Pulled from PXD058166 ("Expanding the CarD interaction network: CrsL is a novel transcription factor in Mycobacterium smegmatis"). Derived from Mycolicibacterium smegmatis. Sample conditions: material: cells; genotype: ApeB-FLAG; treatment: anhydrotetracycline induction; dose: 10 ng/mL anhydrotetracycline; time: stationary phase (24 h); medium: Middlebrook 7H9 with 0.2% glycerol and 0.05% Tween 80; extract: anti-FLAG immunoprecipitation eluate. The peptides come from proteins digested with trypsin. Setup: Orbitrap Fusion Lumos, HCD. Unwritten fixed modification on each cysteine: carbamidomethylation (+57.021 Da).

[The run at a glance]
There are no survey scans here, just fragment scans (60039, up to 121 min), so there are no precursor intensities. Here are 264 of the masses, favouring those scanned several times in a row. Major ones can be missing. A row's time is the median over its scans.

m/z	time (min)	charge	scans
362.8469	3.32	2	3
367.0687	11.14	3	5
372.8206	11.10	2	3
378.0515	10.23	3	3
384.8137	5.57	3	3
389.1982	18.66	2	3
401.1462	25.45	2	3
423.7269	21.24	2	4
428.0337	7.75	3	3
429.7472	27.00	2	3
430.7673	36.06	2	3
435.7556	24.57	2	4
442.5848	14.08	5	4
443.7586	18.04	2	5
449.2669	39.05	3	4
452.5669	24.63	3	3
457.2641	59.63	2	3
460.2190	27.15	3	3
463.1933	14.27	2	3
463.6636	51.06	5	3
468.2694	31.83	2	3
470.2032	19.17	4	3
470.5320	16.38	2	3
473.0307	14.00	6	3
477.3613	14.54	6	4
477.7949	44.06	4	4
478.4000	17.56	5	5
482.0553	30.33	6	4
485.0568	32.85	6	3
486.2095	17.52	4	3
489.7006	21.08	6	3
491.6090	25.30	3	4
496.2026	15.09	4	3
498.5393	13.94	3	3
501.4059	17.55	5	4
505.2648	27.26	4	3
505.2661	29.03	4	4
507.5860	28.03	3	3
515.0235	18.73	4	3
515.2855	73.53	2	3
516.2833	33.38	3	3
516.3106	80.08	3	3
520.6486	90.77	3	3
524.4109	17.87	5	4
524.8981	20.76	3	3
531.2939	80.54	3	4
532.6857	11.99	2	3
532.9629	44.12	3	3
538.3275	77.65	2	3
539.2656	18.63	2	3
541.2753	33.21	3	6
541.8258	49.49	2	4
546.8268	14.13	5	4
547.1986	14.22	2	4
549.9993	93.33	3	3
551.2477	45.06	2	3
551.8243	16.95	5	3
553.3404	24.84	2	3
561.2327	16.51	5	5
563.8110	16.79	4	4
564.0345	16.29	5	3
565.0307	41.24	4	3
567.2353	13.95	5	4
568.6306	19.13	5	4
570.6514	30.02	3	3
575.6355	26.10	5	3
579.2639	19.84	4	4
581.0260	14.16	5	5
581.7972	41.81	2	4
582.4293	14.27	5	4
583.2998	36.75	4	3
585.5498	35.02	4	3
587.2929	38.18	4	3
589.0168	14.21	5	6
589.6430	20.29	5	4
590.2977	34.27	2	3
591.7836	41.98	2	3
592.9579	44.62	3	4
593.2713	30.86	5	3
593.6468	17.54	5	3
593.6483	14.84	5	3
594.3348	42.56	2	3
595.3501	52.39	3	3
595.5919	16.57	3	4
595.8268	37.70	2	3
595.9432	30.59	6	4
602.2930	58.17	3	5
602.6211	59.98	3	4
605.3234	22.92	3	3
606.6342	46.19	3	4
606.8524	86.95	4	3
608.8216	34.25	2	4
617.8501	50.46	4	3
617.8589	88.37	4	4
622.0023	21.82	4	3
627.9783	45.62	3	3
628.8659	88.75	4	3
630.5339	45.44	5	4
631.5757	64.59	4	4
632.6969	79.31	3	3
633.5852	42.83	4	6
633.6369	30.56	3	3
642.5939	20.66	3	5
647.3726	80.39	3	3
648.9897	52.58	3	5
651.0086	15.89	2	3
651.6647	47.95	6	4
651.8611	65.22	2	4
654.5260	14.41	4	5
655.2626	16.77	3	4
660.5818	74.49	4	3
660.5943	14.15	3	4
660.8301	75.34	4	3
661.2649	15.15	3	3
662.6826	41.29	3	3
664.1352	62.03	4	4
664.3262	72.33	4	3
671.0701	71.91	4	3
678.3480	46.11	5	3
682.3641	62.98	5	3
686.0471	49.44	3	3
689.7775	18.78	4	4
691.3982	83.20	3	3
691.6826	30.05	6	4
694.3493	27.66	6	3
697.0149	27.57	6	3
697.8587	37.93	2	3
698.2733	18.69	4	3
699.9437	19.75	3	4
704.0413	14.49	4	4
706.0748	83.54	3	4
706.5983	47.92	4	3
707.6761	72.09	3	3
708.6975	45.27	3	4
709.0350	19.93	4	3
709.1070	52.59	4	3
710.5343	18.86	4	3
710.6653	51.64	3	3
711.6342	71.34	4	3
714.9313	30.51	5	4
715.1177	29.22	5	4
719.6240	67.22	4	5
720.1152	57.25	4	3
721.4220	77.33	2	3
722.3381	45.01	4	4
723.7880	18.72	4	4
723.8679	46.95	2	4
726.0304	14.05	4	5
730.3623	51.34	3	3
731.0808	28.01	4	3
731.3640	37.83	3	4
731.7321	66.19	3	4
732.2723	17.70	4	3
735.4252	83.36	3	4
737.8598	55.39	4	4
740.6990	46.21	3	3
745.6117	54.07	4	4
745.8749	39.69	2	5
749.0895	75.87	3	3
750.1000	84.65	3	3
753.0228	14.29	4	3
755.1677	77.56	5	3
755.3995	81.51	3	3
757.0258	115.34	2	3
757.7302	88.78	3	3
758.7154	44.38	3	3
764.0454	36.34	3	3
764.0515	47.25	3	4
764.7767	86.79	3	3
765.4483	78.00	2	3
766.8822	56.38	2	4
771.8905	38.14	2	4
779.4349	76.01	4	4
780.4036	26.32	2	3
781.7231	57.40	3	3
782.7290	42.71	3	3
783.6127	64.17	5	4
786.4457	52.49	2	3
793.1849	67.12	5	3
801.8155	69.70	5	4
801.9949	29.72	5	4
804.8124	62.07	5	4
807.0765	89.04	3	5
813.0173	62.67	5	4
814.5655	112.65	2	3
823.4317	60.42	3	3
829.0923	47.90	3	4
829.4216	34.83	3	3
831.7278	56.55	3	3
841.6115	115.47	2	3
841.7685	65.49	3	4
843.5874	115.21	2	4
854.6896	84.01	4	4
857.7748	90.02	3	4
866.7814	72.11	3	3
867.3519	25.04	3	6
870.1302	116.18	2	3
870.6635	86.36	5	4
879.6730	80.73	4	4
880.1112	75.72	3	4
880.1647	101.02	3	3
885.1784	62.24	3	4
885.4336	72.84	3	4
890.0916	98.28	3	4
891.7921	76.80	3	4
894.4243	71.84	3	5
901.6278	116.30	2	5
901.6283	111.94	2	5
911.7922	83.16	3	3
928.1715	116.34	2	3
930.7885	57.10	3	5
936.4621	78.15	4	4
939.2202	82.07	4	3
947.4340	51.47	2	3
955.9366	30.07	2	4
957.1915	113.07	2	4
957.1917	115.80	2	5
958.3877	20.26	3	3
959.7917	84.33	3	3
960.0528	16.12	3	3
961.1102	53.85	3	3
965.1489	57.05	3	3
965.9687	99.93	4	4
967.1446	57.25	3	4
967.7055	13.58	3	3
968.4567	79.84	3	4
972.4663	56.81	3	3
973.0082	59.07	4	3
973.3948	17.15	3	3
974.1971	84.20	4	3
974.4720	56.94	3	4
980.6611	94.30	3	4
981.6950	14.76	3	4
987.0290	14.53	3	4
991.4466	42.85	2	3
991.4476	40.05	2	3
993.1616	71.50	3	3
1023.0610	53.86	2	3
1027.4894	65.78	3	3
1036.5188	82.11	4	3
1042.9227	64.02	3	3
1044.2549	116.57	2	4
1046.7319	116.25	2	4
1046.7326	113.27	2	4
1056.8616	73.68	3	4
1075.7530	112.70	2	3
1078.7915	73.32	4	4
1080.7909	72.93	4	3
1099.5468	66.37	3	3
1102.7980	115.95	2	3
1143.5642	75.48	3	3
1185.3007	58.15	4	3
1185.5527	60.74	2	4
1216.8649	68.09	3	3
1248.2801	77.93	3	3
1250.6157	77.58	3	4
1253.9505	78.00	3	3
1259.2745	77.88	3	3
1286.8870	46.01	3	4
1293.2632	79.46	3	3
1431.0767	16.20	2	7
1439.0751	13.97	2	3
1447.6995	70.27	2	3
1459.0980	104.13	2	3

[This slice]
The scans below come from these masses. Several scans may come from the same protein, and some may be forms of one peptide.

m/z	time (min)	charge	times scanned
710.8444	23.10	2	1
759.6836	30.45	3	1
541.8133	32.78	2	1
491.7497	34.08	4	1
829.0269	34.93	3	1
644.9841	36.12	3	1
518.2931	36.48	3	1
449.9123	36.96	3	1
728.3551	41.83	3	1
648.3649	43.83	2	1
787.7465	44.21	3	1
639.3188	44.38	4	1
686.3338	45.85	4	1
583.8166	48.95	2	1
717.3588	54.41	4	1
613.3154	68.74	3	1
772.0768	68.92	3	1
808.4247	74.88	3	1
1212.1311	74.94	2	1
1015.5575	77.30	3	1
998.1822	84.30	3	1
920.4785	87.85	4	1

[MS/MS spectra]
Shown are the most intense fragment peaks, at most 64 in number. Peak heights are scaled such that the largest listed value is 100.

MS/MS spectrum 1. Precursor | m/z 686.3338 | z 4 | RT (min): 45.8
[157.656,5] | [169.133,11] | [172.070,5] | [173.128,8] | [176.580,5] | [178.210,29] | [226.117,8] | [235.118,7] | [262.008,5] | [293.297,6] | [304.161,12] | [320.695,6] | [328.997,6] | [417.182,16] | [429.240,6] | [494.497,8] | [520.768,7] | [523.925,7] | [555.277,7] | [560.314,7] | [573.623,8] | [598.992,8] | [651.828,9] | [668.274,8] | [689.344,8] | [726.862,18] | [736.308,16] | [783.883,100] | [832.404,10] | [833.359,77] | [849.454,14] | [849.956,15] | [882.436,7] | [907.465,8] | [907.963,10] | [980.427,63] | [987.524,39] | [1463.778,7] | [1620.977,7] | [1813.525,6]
ID: TGSGLHFHLSLTSGGNPVFPSETDER
Est. probability: 90%
Competing matches: -
Peak annotations:
304.161: y2+
736.308: y6+
833.359: y7+
417.182: y7++
980.427: y8+
726.862: b15++
783.883: b16++
832.404: b17++
555.277: b17+++
689.344: b14-H2O++
172.070: internal-GN

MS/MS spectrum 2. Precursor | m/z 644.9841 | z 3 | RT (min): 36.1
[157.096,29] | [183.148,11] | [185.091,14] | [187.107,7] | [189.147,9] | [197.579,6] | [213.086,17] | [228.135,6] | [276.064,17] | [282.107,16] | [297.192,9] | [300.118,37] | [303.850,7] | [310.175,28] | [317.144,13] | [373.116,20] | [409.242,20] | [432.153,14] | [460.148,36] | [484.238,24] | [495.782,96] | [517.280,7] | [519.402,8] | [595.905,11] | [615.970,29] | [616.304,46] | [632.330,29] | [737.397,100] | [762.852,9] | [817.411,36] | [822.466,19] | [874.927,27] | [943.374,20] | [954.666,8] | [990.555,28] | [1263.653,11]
ID: SPDCPLGTDPAKAVDVYK
Est. probability: 90%
Competing matches: -
Peak annotations:
310.175: y2+
409.242: y3+
822.466: y7+
990.555: y9+
495.782: y9++
1263.653: y12+
632.330: y12++
737.397: y14++
817.411: y15++
874.927: y16++
615.970: y17+++
185.091: b2+
300.118: b3+
460.148: b4+
943.374: b9+
762.852: b15++
282.107: b3-H2O+
157.096: a2+
432.153: a4+
213.086: internal-PD
276.064: internal-DC
297.192: internal-PAK
373.116: internal-PDC
484.238: internal-PLGTD
616.304: y17+++ isotope

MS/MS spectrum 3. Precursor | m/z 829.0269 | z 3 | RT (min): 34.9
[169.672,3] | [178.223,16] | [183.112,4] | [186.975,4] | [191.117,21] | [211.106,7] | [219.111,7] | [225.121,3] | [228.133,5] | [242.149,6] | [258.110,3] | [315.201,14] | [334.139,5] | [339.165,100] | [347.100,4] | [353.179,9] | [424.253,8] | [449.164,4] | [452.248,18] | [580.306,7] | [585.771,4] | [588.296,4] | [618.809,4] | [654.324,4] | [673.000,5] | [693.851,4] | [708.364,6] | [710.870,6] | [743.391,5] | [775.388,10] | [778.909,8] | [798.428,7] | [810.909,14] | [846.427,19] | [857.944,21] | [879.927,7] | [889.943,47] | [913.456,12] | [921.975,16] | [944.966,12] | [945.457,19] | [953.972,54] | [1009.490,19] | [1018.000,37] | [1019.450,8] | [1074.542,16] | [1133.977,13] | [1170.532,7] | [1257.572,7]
ID: AFDDYAADCAKSPDCPLGTDPAK
Est. probability: 90%
Competing matches: -
Peak annotations:
315.201: y3+
588.296: y6+
798.428: y8+
1170.532: y11+
585.771: y11++
1257.572: y12+
1133.977: y21++
219.111: b2+
334.139: b3+
449.164: b4+
191.117: a2+

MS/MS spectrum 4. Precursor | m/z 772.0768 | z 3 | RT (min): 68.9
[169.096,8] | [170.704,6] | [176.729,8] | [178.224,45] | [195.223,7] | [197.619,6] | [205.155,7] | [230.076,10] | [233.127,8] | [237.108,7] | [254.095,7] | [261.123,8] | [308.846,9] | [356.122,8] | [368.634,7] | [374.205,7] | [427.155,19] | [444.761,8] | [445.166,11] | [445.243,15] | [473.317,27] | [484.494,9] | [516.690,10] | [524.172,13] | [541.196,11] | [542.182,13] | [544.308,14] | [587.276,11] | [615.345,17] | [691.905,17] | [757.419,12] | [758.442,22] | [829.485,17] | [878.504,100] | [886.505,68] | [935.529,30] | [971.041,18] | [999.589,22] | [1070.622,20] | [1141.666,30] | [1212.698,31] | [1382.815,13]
ID: GGDGSANPYLAVAAALGAGLDGIKR
Est. probability: 99%
Competing matches: -
Peak annotations:
473.317: y4+
758.442: y7+
829.485: y8+
886.505: y9+
999.589: y10+
1070.622: y11+
1141.666: y12+
1212.698: y13+
1382.815: y15+
691.905: y15++
878.504: y18++
935.529: y19++
971.041: y20++
230.076: b3+
445.166: b6+
356.122: b5-H2O+
427.155: b6-H2O+
541.196: b7-H2O+
542.182: b7-NH3+
233.127: internal-PY-CO
261.123: internal-PY
374.205: internal-PYL
445.243: internal-PYLA
544.308: internal-PYLAV
615.345: internal-PYLAVA

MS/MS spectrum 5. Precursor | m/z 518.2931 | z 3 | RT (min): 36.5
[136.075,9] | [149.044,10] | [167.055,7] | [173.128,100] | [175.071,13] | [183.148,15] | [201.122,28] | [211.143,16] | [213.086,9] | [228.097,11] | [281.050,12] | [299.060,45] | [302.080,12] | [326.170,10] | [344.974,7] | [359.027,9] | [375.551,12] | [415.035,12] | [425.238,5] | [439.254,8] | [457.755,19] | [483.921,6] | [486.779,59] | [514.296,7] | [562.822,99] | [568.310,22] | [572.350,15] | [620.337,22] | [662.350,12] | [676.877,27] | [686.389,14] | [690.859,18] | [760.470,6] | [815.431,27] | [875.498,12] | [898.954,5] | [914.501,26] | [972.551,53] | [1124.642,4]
ID: SIIDPLVENPAKTR
Est. probability: 99%
Competing matches: -
Peak annotations:
572.350: y5+
686.389: y6+
815.431: y7+
914.501: y8+
457.755: y8++
514.296: y9++
1124.642: y10+
562.822: y10++
620.337: y11++
676.877: y12++
201.122: b2+
173.128: a2+
183.148: internal-PL-CO
211.143: internal-PL
213.086: internal-DP
326.170: internal-IDP
425.238: internal-DPLV
439.254: internal-IIDP

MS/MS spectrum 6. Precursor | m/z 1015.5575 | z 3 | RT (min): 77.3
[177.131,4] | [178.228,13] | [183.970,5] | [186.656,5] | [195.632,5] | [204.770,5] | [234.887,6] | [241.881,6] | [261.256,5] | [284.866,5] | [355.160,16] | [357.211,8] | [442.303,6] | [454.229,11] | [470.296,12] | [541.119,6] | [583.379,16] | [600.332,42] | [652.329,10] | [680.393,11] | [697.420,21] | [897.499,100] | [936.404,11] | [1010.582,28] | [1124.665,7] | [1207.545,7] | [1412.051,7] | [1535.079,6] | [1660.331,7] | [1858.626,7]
ID: IGSLVINPGGPGESGVESALSLLPSLPQEVK
Est. probability: 60%
Competing matches: another sequence or form (40%)
Peak annotations:
600.332: y5+
357.211: y6++
897.499: y8+
1010.582: y9+
470.296: b5+
583.379: b6+
697.420: b7+
680.393: b7-NH3+
442.303: a5+
355.160: internal-PQE
454.229: internal-PQEV
652.329: internal-PSLPQE

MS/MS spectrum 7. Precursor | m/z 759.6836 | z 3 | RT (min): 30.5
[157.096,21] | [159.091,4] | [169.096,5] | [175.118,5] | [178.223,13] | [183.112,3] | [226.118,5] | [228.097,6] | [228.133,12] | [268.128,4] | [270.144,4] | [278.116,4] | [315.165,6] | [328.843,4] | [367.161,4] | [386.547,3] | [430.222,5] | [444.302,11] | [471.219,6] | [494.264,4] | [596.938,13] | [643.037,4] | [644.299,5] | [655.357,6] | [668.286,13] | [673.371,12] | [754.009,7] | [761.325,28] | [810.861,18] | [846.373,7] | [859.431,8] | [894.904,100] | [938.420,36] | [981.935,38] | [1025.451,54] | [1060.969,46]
ID: GVASSSPAVWCNSDADNDRLR
Est. probability: 99%
Competing matches: -
Peak annotations:
175.118: y1+
444.302: y3+
673.371: y5+
859.431: y7+
430.222: y7++
668.286: y11++
761.325: y12++
810.861: y13++
846.373: y14++
894.904: y15++
938.420: y16++
981.935: y17++
1025.451: y18++
1060.969: y19++
157.096: b2+
228.133: b3+
315.165: b4+
655.357: y5-H2O+
471.219: b6-H2O+
754.009: prec-NH3+++
169.096: internal-PA
159.091: Imm-W

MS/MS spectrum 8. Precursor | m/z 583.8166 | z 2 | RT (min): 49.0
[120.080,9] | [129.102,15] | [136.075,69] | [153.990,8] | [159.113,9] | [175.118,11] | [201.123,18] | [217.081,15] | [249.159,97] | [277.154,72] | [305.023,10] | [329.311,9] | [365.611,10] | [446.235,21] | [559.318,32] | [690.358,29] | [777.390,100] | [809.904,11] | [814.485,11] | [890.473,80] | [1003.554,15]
ID: YLLSMIAAER
Est. probability: 99%
Competing matches: -
Peak annotations:
175.118: y1+
446.235: y4+
559.318: y5+
690.358: y6+
777.390: y7+
890.473: y8+
1003.554: y9+
277.154: b2+
249.159: a2+
201.123: internal-LS
136.075: Imm-Y

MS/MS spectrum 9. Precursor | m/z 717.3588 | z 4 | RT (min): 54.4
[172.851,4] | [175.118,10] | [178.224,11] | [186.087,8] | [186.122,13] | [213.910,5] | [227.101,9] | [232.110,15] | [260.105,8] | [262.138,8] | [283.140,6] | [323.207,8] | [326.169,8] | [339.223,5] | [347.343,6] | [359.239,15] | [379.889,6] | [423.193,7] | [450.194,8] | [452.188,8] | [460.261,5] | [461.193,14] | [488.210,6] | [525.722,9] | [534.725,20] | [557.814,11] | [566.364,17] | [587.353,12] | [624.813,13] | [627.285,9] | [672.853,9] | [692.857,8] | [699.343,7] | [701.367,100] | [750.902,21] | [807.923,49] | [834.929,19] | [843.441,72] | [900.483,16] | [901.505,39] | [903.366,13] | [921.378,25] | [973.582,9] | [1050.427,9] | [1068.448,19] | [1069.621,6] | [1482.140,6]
ID: CVDKMGTEFLANVGTENVAKDLDAIR
Est. probability: 99%
Competing matches: -
Peak annotations:
175.118: y1+
359.239: y3+
587.353: y5+
901.505: y8+
557.814: y10++
672.853: y12++
701.367: y13++
750.902: y14++
807.923: y15++
843.441: y16++
260.105: b2+
921.378: b8+
461.193: b8++
1068.448: b9+
534.725: b9++
692.857: y13-NH3++
834.929: y16-NH3++
903.366: b8-H2O+
452.188: b8-H2O++
1050.427: b9-H2O+
525.722: b9-H2O++
232.110: a2+
186.087: internal-AN

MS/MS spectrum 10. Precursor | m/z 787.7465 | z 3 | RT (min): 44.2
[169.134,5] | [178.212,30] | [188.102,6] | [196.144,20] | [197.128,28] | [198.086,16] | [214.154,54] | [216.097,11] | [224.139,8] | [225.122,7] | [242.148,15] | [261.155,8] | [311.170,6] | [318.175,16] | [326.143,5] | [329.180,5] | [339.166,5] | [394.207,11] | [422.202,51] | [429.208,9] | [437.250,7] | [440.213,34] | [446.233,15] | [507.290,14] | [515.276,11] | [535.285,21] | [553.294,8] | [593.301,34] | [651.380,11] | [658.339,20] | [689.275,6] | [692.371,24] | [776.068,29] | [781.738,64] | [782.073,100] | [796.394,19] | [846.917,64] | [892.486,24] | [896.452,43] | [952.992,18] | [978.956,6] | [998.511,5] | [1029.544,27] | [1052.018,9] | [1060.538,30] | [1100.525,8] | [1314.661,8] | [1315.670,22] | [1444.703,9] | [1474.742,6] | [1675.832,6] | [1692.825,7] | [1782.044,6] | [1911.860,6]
ID: QLGGTLVTFEGTQHTVVFQGNK
Est. probability: 99%
Competing matches: -
Peak annotations:
261.155: y2+
318.175: y3+
446.233: y4+
593.301: y5+
692.371: y6+
892.486: y8+
1029.544: y9+
515.276: y9++
1315.670: y12+
658.339: y12++
1444.703: y13+
796.394: y14++
1692.825: y15+
846.917: y15++
896.452: y16++
952.992: y17++
1060.538: y20++
242.148: b2+
429.208: y4-NH3+
1052.018: y20-NH3++
224.139: b2-H2O+
225.122: b2-NH3+
339.166: b4-NH3+
440.213: b5-NH3+
553.294: b6-NH3+
651.380: b7-H2O+
1314.661: b13-H2O+
214.154: a2+
781.738: prec-H2O+++
782.073: prec-NH3+++
198.086: internal-GGT-H2O
216.097: internal-GGT
329.180: internal-LGGT
437.250: internal-HTVV

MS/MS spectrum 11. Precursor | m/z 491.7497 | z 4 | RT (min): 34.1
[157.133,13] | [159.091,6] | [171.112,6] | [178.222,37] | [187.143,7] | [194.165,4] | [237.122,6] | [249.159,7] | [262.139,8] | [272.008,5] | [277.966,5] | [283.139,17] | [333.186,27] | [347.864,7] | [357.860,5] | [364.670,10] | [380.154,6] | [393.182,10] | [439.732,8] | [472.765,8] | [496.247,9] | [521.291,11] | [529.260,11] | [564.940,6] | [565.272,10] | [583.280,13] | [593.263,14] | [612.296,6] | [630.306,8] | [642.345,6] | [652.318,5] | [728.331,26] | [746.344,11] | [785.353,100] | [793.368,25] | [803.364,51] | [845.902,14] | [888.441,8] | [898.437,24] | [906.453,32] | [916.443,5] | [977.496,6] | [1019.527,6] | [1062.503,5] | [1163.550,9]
ID: AALGDDKLTYLGYSYGTR
Est. probability: 90%
Competing matches: -
Peak annotations:
333.186: y3+
496.247: y4+
583.280: y5+
746.344: y6+
803.364: y7+
916.443: y8+
565.272: y5-H2O+
283.139: y5-H2O++
728.331: y6-H2O+
364.670: y6-H2O++
785.353: y7-H2O+
393.182: y7-H2O++
898.437: y8-H2O+
845.902: y15-H2O++
171.112: internal-LG

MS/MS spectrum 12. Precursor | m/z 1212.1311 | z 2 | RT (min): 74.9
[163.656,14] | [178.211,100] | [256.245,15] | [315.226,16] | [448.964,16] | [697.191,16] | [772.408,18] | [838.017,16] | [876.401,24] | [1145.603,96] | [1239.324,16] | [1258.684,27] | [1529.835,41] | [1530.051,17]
ID: GLSYSDATVGTILPLYSPNLWR
Est. probability: 60%
Competing matches: another sequence or form (40%)
Peak annotations:
772.408: y6+
1145.603: y9+
1258.684: y10+
1529.835: y13+
876.401: b9-H2O+

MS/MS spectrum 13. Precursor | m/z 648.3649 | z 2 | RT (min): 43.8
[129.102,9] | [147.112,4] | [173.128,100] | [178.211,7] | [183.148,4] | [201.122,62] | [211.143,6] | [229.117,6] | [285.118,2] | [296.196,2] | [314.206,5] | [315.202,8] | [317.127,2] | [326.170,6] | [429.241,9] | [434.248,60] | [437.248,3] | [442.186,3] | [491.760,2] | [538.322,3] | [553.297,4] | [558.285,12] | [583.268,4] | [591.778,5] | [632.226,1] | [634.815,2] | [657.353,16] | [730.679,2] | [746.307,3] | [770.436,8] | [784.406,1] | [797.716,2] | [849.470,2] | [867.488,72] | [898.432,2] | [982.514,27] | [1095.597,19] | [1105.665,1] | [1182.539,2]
Against scan 5, this peptide measures about 257.14 Da lighter. Recurring here: that scan's b2+. Shifted by that mass, divided by the ion's charge: scan 5's y5+ to 315.202 (y3+ here), y7+ to 558.285 (y5+ here), y8+ to 657.353 (y6+ here), y10++ to 434.248 (y8++ here), y11++ to 491.760 (y9++ here).
ID: SIIDPLVENPAK
Est. probability: 99%
Competing matches: -
Peak annotations:
147.112: y1+
315.202: y3+
558.285: y5+
657.353: y6+
770.436: y7+
434.248: y8++
982.514: y9+
491.760: y9++
1095.597: y10+
201.122: b2+
314.206: b3+
129.102: y1-H2O+
296.196: b3-H2O+
849.470: b8-H2O+
173.128: a2+
183.148: internal-PL-CO
211.143: internal-PL
229.117: internal-ID
326.170: internal-IDP
553.297: internal-PLVEN

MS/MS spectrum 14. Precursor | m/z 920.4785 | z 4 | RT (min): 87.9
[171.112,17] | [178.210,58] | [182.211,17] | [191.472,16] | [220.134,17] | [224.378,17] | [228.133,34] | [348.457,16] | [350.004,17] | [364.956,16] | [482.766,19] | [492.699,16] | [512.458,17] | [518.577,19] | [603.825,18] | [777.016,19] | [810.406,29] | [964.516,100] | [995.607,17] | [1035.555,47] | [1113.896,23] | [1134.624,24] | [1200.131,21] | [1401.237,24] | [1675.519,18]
ID: GLGLSDTAYAFLAGILDHACALQSVVAPTVNSYKR
Est. probability: 60%
Competing matches: another sequence or form (40%)
Peak annotations:
964.516: y8+
482.766: y8++
1035.555: y9+
1134.624: y10+
1200.131: y22++
1401.237: y26++
171.112: b2+
228.133: b3+

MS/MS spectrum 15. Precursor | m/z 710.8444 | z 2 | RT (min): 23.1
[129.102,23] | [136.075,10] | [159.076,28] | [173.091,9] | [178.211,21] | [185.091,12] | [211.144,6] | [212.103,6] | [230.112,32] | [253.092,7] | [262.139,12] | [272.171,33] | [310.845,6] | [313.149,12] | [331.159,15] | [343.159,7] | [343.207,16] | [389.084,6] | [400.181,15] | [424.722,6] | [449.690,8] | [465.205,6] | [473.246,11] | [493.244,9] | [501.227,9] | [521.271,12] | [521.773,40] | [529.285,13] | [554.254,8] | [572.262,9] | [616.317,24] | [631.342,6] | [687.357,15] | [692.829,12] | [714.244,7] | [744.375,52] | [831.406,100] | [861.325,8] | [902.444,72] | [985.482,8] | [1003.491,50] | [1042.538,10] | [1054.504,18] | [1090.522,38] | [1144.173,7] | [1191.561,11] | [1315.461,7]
ID: TGATSTASGASWAPR
Est. probability: 99%
Competing matches: -
Peak annotations:
272.171: y2+
343.207: y3+
529.285: y4+
616.317: y5+
687.357: y6+
744.375: y7+
831.406: y8+
902.444: y9+
1003.491: y10+
1090.522: y11+
1191.561: y12+
159.076: b2+
230.112: b3+
331.159: b4+
985.482: y10-H2O+
493.244: y10-H2O++
212.103: b3-H2O+
313.149: b4-H2O+
400.181: b5-H2O+
501.227: b6-H2O+
572.262: b7-H2O+
173.091: internal-AT

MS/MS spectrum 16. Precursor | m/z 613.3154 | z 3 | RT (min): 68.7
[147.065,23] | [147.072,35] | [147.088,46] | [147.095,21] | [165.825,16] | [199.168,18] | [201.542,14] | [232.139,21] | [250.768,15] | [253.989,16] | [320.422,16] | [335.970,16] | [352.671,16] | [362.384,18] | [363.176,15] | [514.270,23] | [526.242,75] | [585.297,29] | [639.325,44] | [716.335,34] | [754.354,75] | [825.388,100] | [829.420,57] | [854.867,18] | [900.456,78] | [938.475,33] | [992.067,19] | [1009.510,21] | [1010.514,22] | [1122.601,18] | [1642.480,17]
ID: KGDGNLMLALADLYMGR
Est. probability: 99%
Competing matches: -
Peak annotations:
232.139: y2+
363.176: y3+
526.242: y4+
639.325: y5+
754.354: y6+
825.388: y7+
938.475: y8+
1009.510: y9+
1122.601: y10+
585.297: b6+
716.335: b7+
829.420: b8+
900.456: b9+
1010.514: y9+ isotope

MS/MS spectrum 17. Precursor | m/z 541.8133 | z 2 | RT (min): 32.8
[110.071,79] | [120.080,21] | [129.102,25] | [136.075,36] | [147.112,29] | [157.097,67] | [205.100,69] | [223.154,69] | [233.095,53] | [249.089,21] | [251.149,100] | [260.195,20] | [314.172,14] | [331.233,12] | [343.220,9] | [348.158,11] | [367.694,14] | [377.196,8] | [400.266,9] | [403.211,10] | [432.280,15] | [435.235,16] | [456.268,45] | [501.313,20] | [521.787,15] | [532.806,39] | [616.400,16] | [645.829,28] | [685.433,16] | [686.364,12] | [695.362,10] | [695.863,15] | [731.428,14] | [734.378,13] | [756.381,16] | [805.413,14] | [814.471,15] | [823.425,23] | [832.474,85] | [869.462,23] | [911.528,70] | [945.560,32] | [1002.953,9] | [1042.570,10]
ID: HLTDALTALK
Est. probability: 99%
Competing matches: -
Peak annotations:
147.112: y1+
260.195: y2+
331.233: y3+
432.280: y4+
616.400: y6+
731.428: y7+
832.474: y8+
945.560: y9+
251.149: b2+
823.425: b8+
129.102: y1-H2O+
814.471: y8-H2O+
734.378: b7-H2O+
367.694: b7-H2O++
805.413: b8-H2O+
403.211: b8-H2O++
223.154: a2+
532.806: prec-H2O++
110.071: Imm-H
Likely interfering peptide: TMVTM(ox)MPEALTKPR [z=3] - b2+ 233.095, y3+ 400.266, y4+ 501.313, y6+ 685.433, y8+ 911.528, y9+ 1042.570

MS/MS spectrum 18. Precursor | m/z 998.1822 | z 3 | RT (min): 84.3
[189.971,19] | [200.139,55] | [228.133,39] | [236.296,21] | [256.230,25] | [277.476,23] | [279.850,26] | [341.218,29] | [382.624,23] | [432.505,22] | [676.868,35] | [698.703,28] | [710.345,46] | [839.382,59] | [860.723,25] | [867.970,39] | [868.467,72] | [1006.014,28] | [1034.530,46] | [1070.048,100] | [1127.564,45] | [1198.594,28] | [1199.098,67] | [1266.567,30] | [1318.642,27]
ID: NLIQQAADAGFEPWVGAEVEYFLLRR
Est. probability: 90%
Competing matches: -
Peak annotations:
676.868: y11++
867.970: y14++
1006.014: y16++
1034.530: y17++
1070.048: y18++
1127.564: y19++
1198.594: y21++
228.133: b2+
341.218: b3+
200.139: a2+
868.467: y14++ isotope
1199.098: y21++ isotope

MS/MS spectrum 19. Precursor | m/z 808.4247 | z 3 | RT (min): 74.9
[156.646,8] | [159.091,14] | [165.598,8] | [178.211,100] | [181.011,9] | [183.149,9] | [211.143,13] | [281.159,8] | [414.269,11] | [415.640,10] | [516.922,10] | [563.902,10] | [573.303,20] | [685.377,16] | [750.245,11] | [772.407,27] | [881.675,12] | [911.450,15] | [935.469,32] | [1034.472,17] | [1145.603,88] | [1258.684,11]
ID: GLSYSDATVGTILPLYSPNLWR
Est. probability: 60%
Competing matches: another sequence or form (40%)
Peak annotations:
685.377: y5+
772.407: y6+
935.469: y7+
1145.603: y9+
573.303: y9++
1258.684: y10+
1034.472: b11-H2O+
183.149: internal-LP-CO
211.143: internal-LP
159.091: Imm-W

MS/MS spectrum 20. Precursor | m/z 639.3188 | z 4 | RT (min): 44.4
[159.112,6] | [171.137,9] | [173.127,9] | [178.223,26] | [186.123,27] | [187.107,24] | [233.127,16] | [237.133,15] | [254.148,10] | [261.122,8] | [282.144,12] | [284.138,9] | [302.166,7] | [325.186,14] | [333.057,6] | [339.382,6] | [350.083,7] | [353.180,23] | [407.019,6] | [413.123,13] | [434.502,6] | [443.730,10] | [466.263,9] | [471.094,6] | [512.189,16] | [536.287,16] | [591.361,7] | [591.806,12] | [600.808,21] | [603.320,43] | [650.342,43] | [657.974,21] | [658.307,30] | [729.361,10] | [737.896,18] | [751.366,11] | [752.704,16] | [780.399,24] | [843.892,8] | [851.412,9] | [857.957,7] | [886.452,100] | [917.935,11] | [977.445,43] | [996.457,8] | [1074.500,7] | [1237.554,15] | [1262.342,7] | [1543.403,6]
ID: EGLALVHCDPYVEGKPWPYAPR
Est. probability: 90%
Competing matches: -
Peak annotations:
603.320: y5+
302.166: y5++
886.452: y7+
443.730: y7++
536.287: y9++
600.808: y10++
650.342: y11++
780.399: y13++
917.935: y15++
657.974: y16+++
591.806: y10-H2O++
282.144: b3-H2O+
353.180: b4-H2O+
466.263: b5-H2O+
977.445: b9-H2O+
1074.500: b10-H2O+
1237.554: b11-H2O+
186.123: internal-GK
233.127: internal-PY-CO
237.133: internal-VH
261.122: internal-PY
284.138: internal-PW
413.123: internal-HCD
512.189: internal-VHCD
658.307: y16+++ isotope

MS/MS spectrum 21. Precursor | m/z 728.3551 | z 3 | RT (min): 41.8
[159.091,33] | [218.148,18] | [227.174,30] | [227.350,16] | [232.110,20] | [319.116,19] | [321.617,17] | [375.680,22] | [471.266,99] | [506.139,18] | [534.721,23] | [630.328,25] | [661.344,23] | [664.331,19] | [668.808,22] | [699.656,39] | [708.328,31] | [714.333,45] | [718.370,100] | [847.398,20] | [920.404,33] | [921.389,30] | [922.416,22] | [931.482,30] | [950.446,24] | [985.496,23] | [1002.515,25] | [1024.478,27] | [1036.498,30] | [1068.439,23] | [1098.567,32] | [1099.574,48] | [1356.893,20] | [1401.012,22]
Against scan 9, this peptide measures about 683.36 Da lighter. Recurring here: that scan's b8+, b9+ and b9++. Shifted by that mass: scan 9's y8+ to 218.148 (y2+ here).
ID: CVDKMGTEFLANVGTENVAK
Est. probability: 90%
Competing matches: -
Peak annotations:
218.148: y2+
661.344: y6+
718.370: y7+
931.482: y9+
1002.515: y10+
921.389: b8+
1068.439: b9+
534.721: b9++
985.496: y10-NH3+
1098.567: y11-NH3+
232.110: a2+

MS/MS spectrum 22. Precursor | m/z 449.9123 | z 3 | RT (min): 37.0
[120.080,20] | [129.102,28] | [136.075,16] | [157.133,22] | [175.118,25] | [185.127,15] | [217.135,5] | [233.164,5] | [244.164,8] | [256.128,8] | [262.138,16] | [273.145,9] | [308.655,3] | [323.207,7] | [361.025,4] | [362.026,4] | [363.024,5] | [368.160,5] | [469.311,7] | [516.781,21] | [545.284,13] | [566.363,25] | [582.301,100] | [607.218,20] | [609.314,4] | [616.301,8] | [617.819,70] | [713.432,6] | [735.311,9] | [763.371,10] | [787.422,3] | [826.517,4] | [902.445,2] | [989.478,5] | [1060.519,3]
ID: LAMIRFPATGDR
Est. probability: 99%
Competing matches: -
Peak annotations:
175.118: y1+
616.301: y6+
308.655: y6++
763.371: y7+
516.781: y9++
582.301: y10++
617.819: y11++
185.127: b2+
902.445: y8-NH3+
157.133: a2+
120.080: Imm-F

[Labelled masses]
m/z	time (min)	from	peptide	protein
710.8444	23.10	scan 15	TGATSTASGASWAPR	glnT
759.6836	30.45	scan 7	GVASSSPAVWCNSDADNDRLR	Tripeptidyl-peptidase B Serine peptidase MEROPS family S33 (I7G4U3)
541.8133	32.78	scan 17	HLTDALTALK	Tripeptidyl-peptidase B Serine peptidase MEROPS family S33 (I7G4U3)
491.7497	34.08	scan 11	AALGDDKLTYLGYSYGTR	Tripeptidyl-peptidase B Serine peptidase MEROPS family S33 (I7G4U3)
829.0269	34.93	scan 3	AFDDYAADCAKSPDCPLGTDPAK	Tripeptidyl-peptidase B Serine peptidase MEROPS family S33 (I7G4U3)
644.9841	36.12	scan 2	SPDCPLGTDPAKAVDVYK	Tripeptidyl-peptidase B Serine peptidase MEROPS family S33 (I7G4U3)
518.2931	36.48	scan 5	SIIDPLVENPAKTR	Tripeptidyl-peptidase B Serine peptidase MEROPS family S33 (I7G4U3)
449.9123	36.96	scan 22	LAMIRFPATGDR	Tripeptidyl-peptidase B Serine peptidase MEROPS family S33 (I7G4U3)
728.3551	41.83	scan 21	CVDKMGTEFLANVGTENVAK	Tripeptidyl-peptidase B Serine peptidase MEROPS family S33 (I7G4U3)
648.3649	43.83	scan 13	SIIDPLVENPAK	Tripeptidyl-peptidase B Serine peptidase MEROPS family S33 (I7G4U3)
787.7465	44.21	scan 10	QLGGTLVTFEGTQHTVVFQGNK	Tripeptidyl-peptidase B Serine peptidase MEROPS family S33 (I7G4U3)
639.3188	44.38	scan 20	EGLALVHCDPYVEGKPWPYAPR	glnT
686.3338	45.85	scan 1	TGSGLHFHLSLTSGGNPVFPSETDER	glnT
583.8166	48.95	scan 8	YLLSMIAAER	glnT
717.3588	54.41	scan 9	CVDKMGTEFLANVGTENVAKDLDAIR	Tripeptidyl-peptidase B Serine peptidase MEROPS family S33 (I7G4U3)
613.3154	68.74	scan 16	KGDGNLMLALADLYMGR	Tripeptidyl-peptidase B Serine peptidase MEROPS family S33 (I7G4U3)
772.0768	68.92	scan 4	GGDGSANPYLAVAAALGAGLDGIKR	glnT
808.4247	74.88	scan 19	GLSYSDATVGTILPLYSPNLWR (uncertain)	Tripeptidyl-peptidase B Serine peptidase MEROPS family S33 (I7G4U3), if the peptide is right
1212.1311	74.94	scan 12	GLSYSDATVGTILPLYSPNLWR (uncertain)	Tripeptidyl-peptidase B Serine peptidase MEROPS family S33 (I7G4U3), if the peptide is right
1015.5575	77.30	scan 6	IGSLVINPGGPGESGVESALSLLPSLPQEVK (uncertain)	Tripeptidyl-peptidase B Serine peptidase MEROPS family S33 (I7G4U3), if the peptide is right
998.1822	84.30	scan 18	NLIQQAADAGFEPWVGAEVEYFLLRR	glnT
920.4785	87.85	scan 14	GLGLSDTAYAFLAGILDHACALQSVVAPTVNSYKR (uncertain)	glnT, if the peptide is right

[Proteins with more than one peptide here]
- Scans 1, 4, 8, 15, 18 and 20: 6 peptides of Glutamine synthetase, type III (glnT, A0R5P1). These scans cover residues 82-103, 108-133, 212-221, 236-261, 297-311 and 336-360 of its 434 residues. Scan 14 may belong here too.
- Scans 2, 3, 5, 7, 9, 10, 11, 13, 16, 17, 21 and 22: 12 peptides of Tripeptidyl-peptidase B Serine peptidase MEROPS family S33 (MSMEI_4195, I7G4U3). These scans cover residues 86-97, 140-160, 186-229, 271-313, 339-365 and 467-488 of its 510 residues. Scans 6, 12 and 19 may belong here too.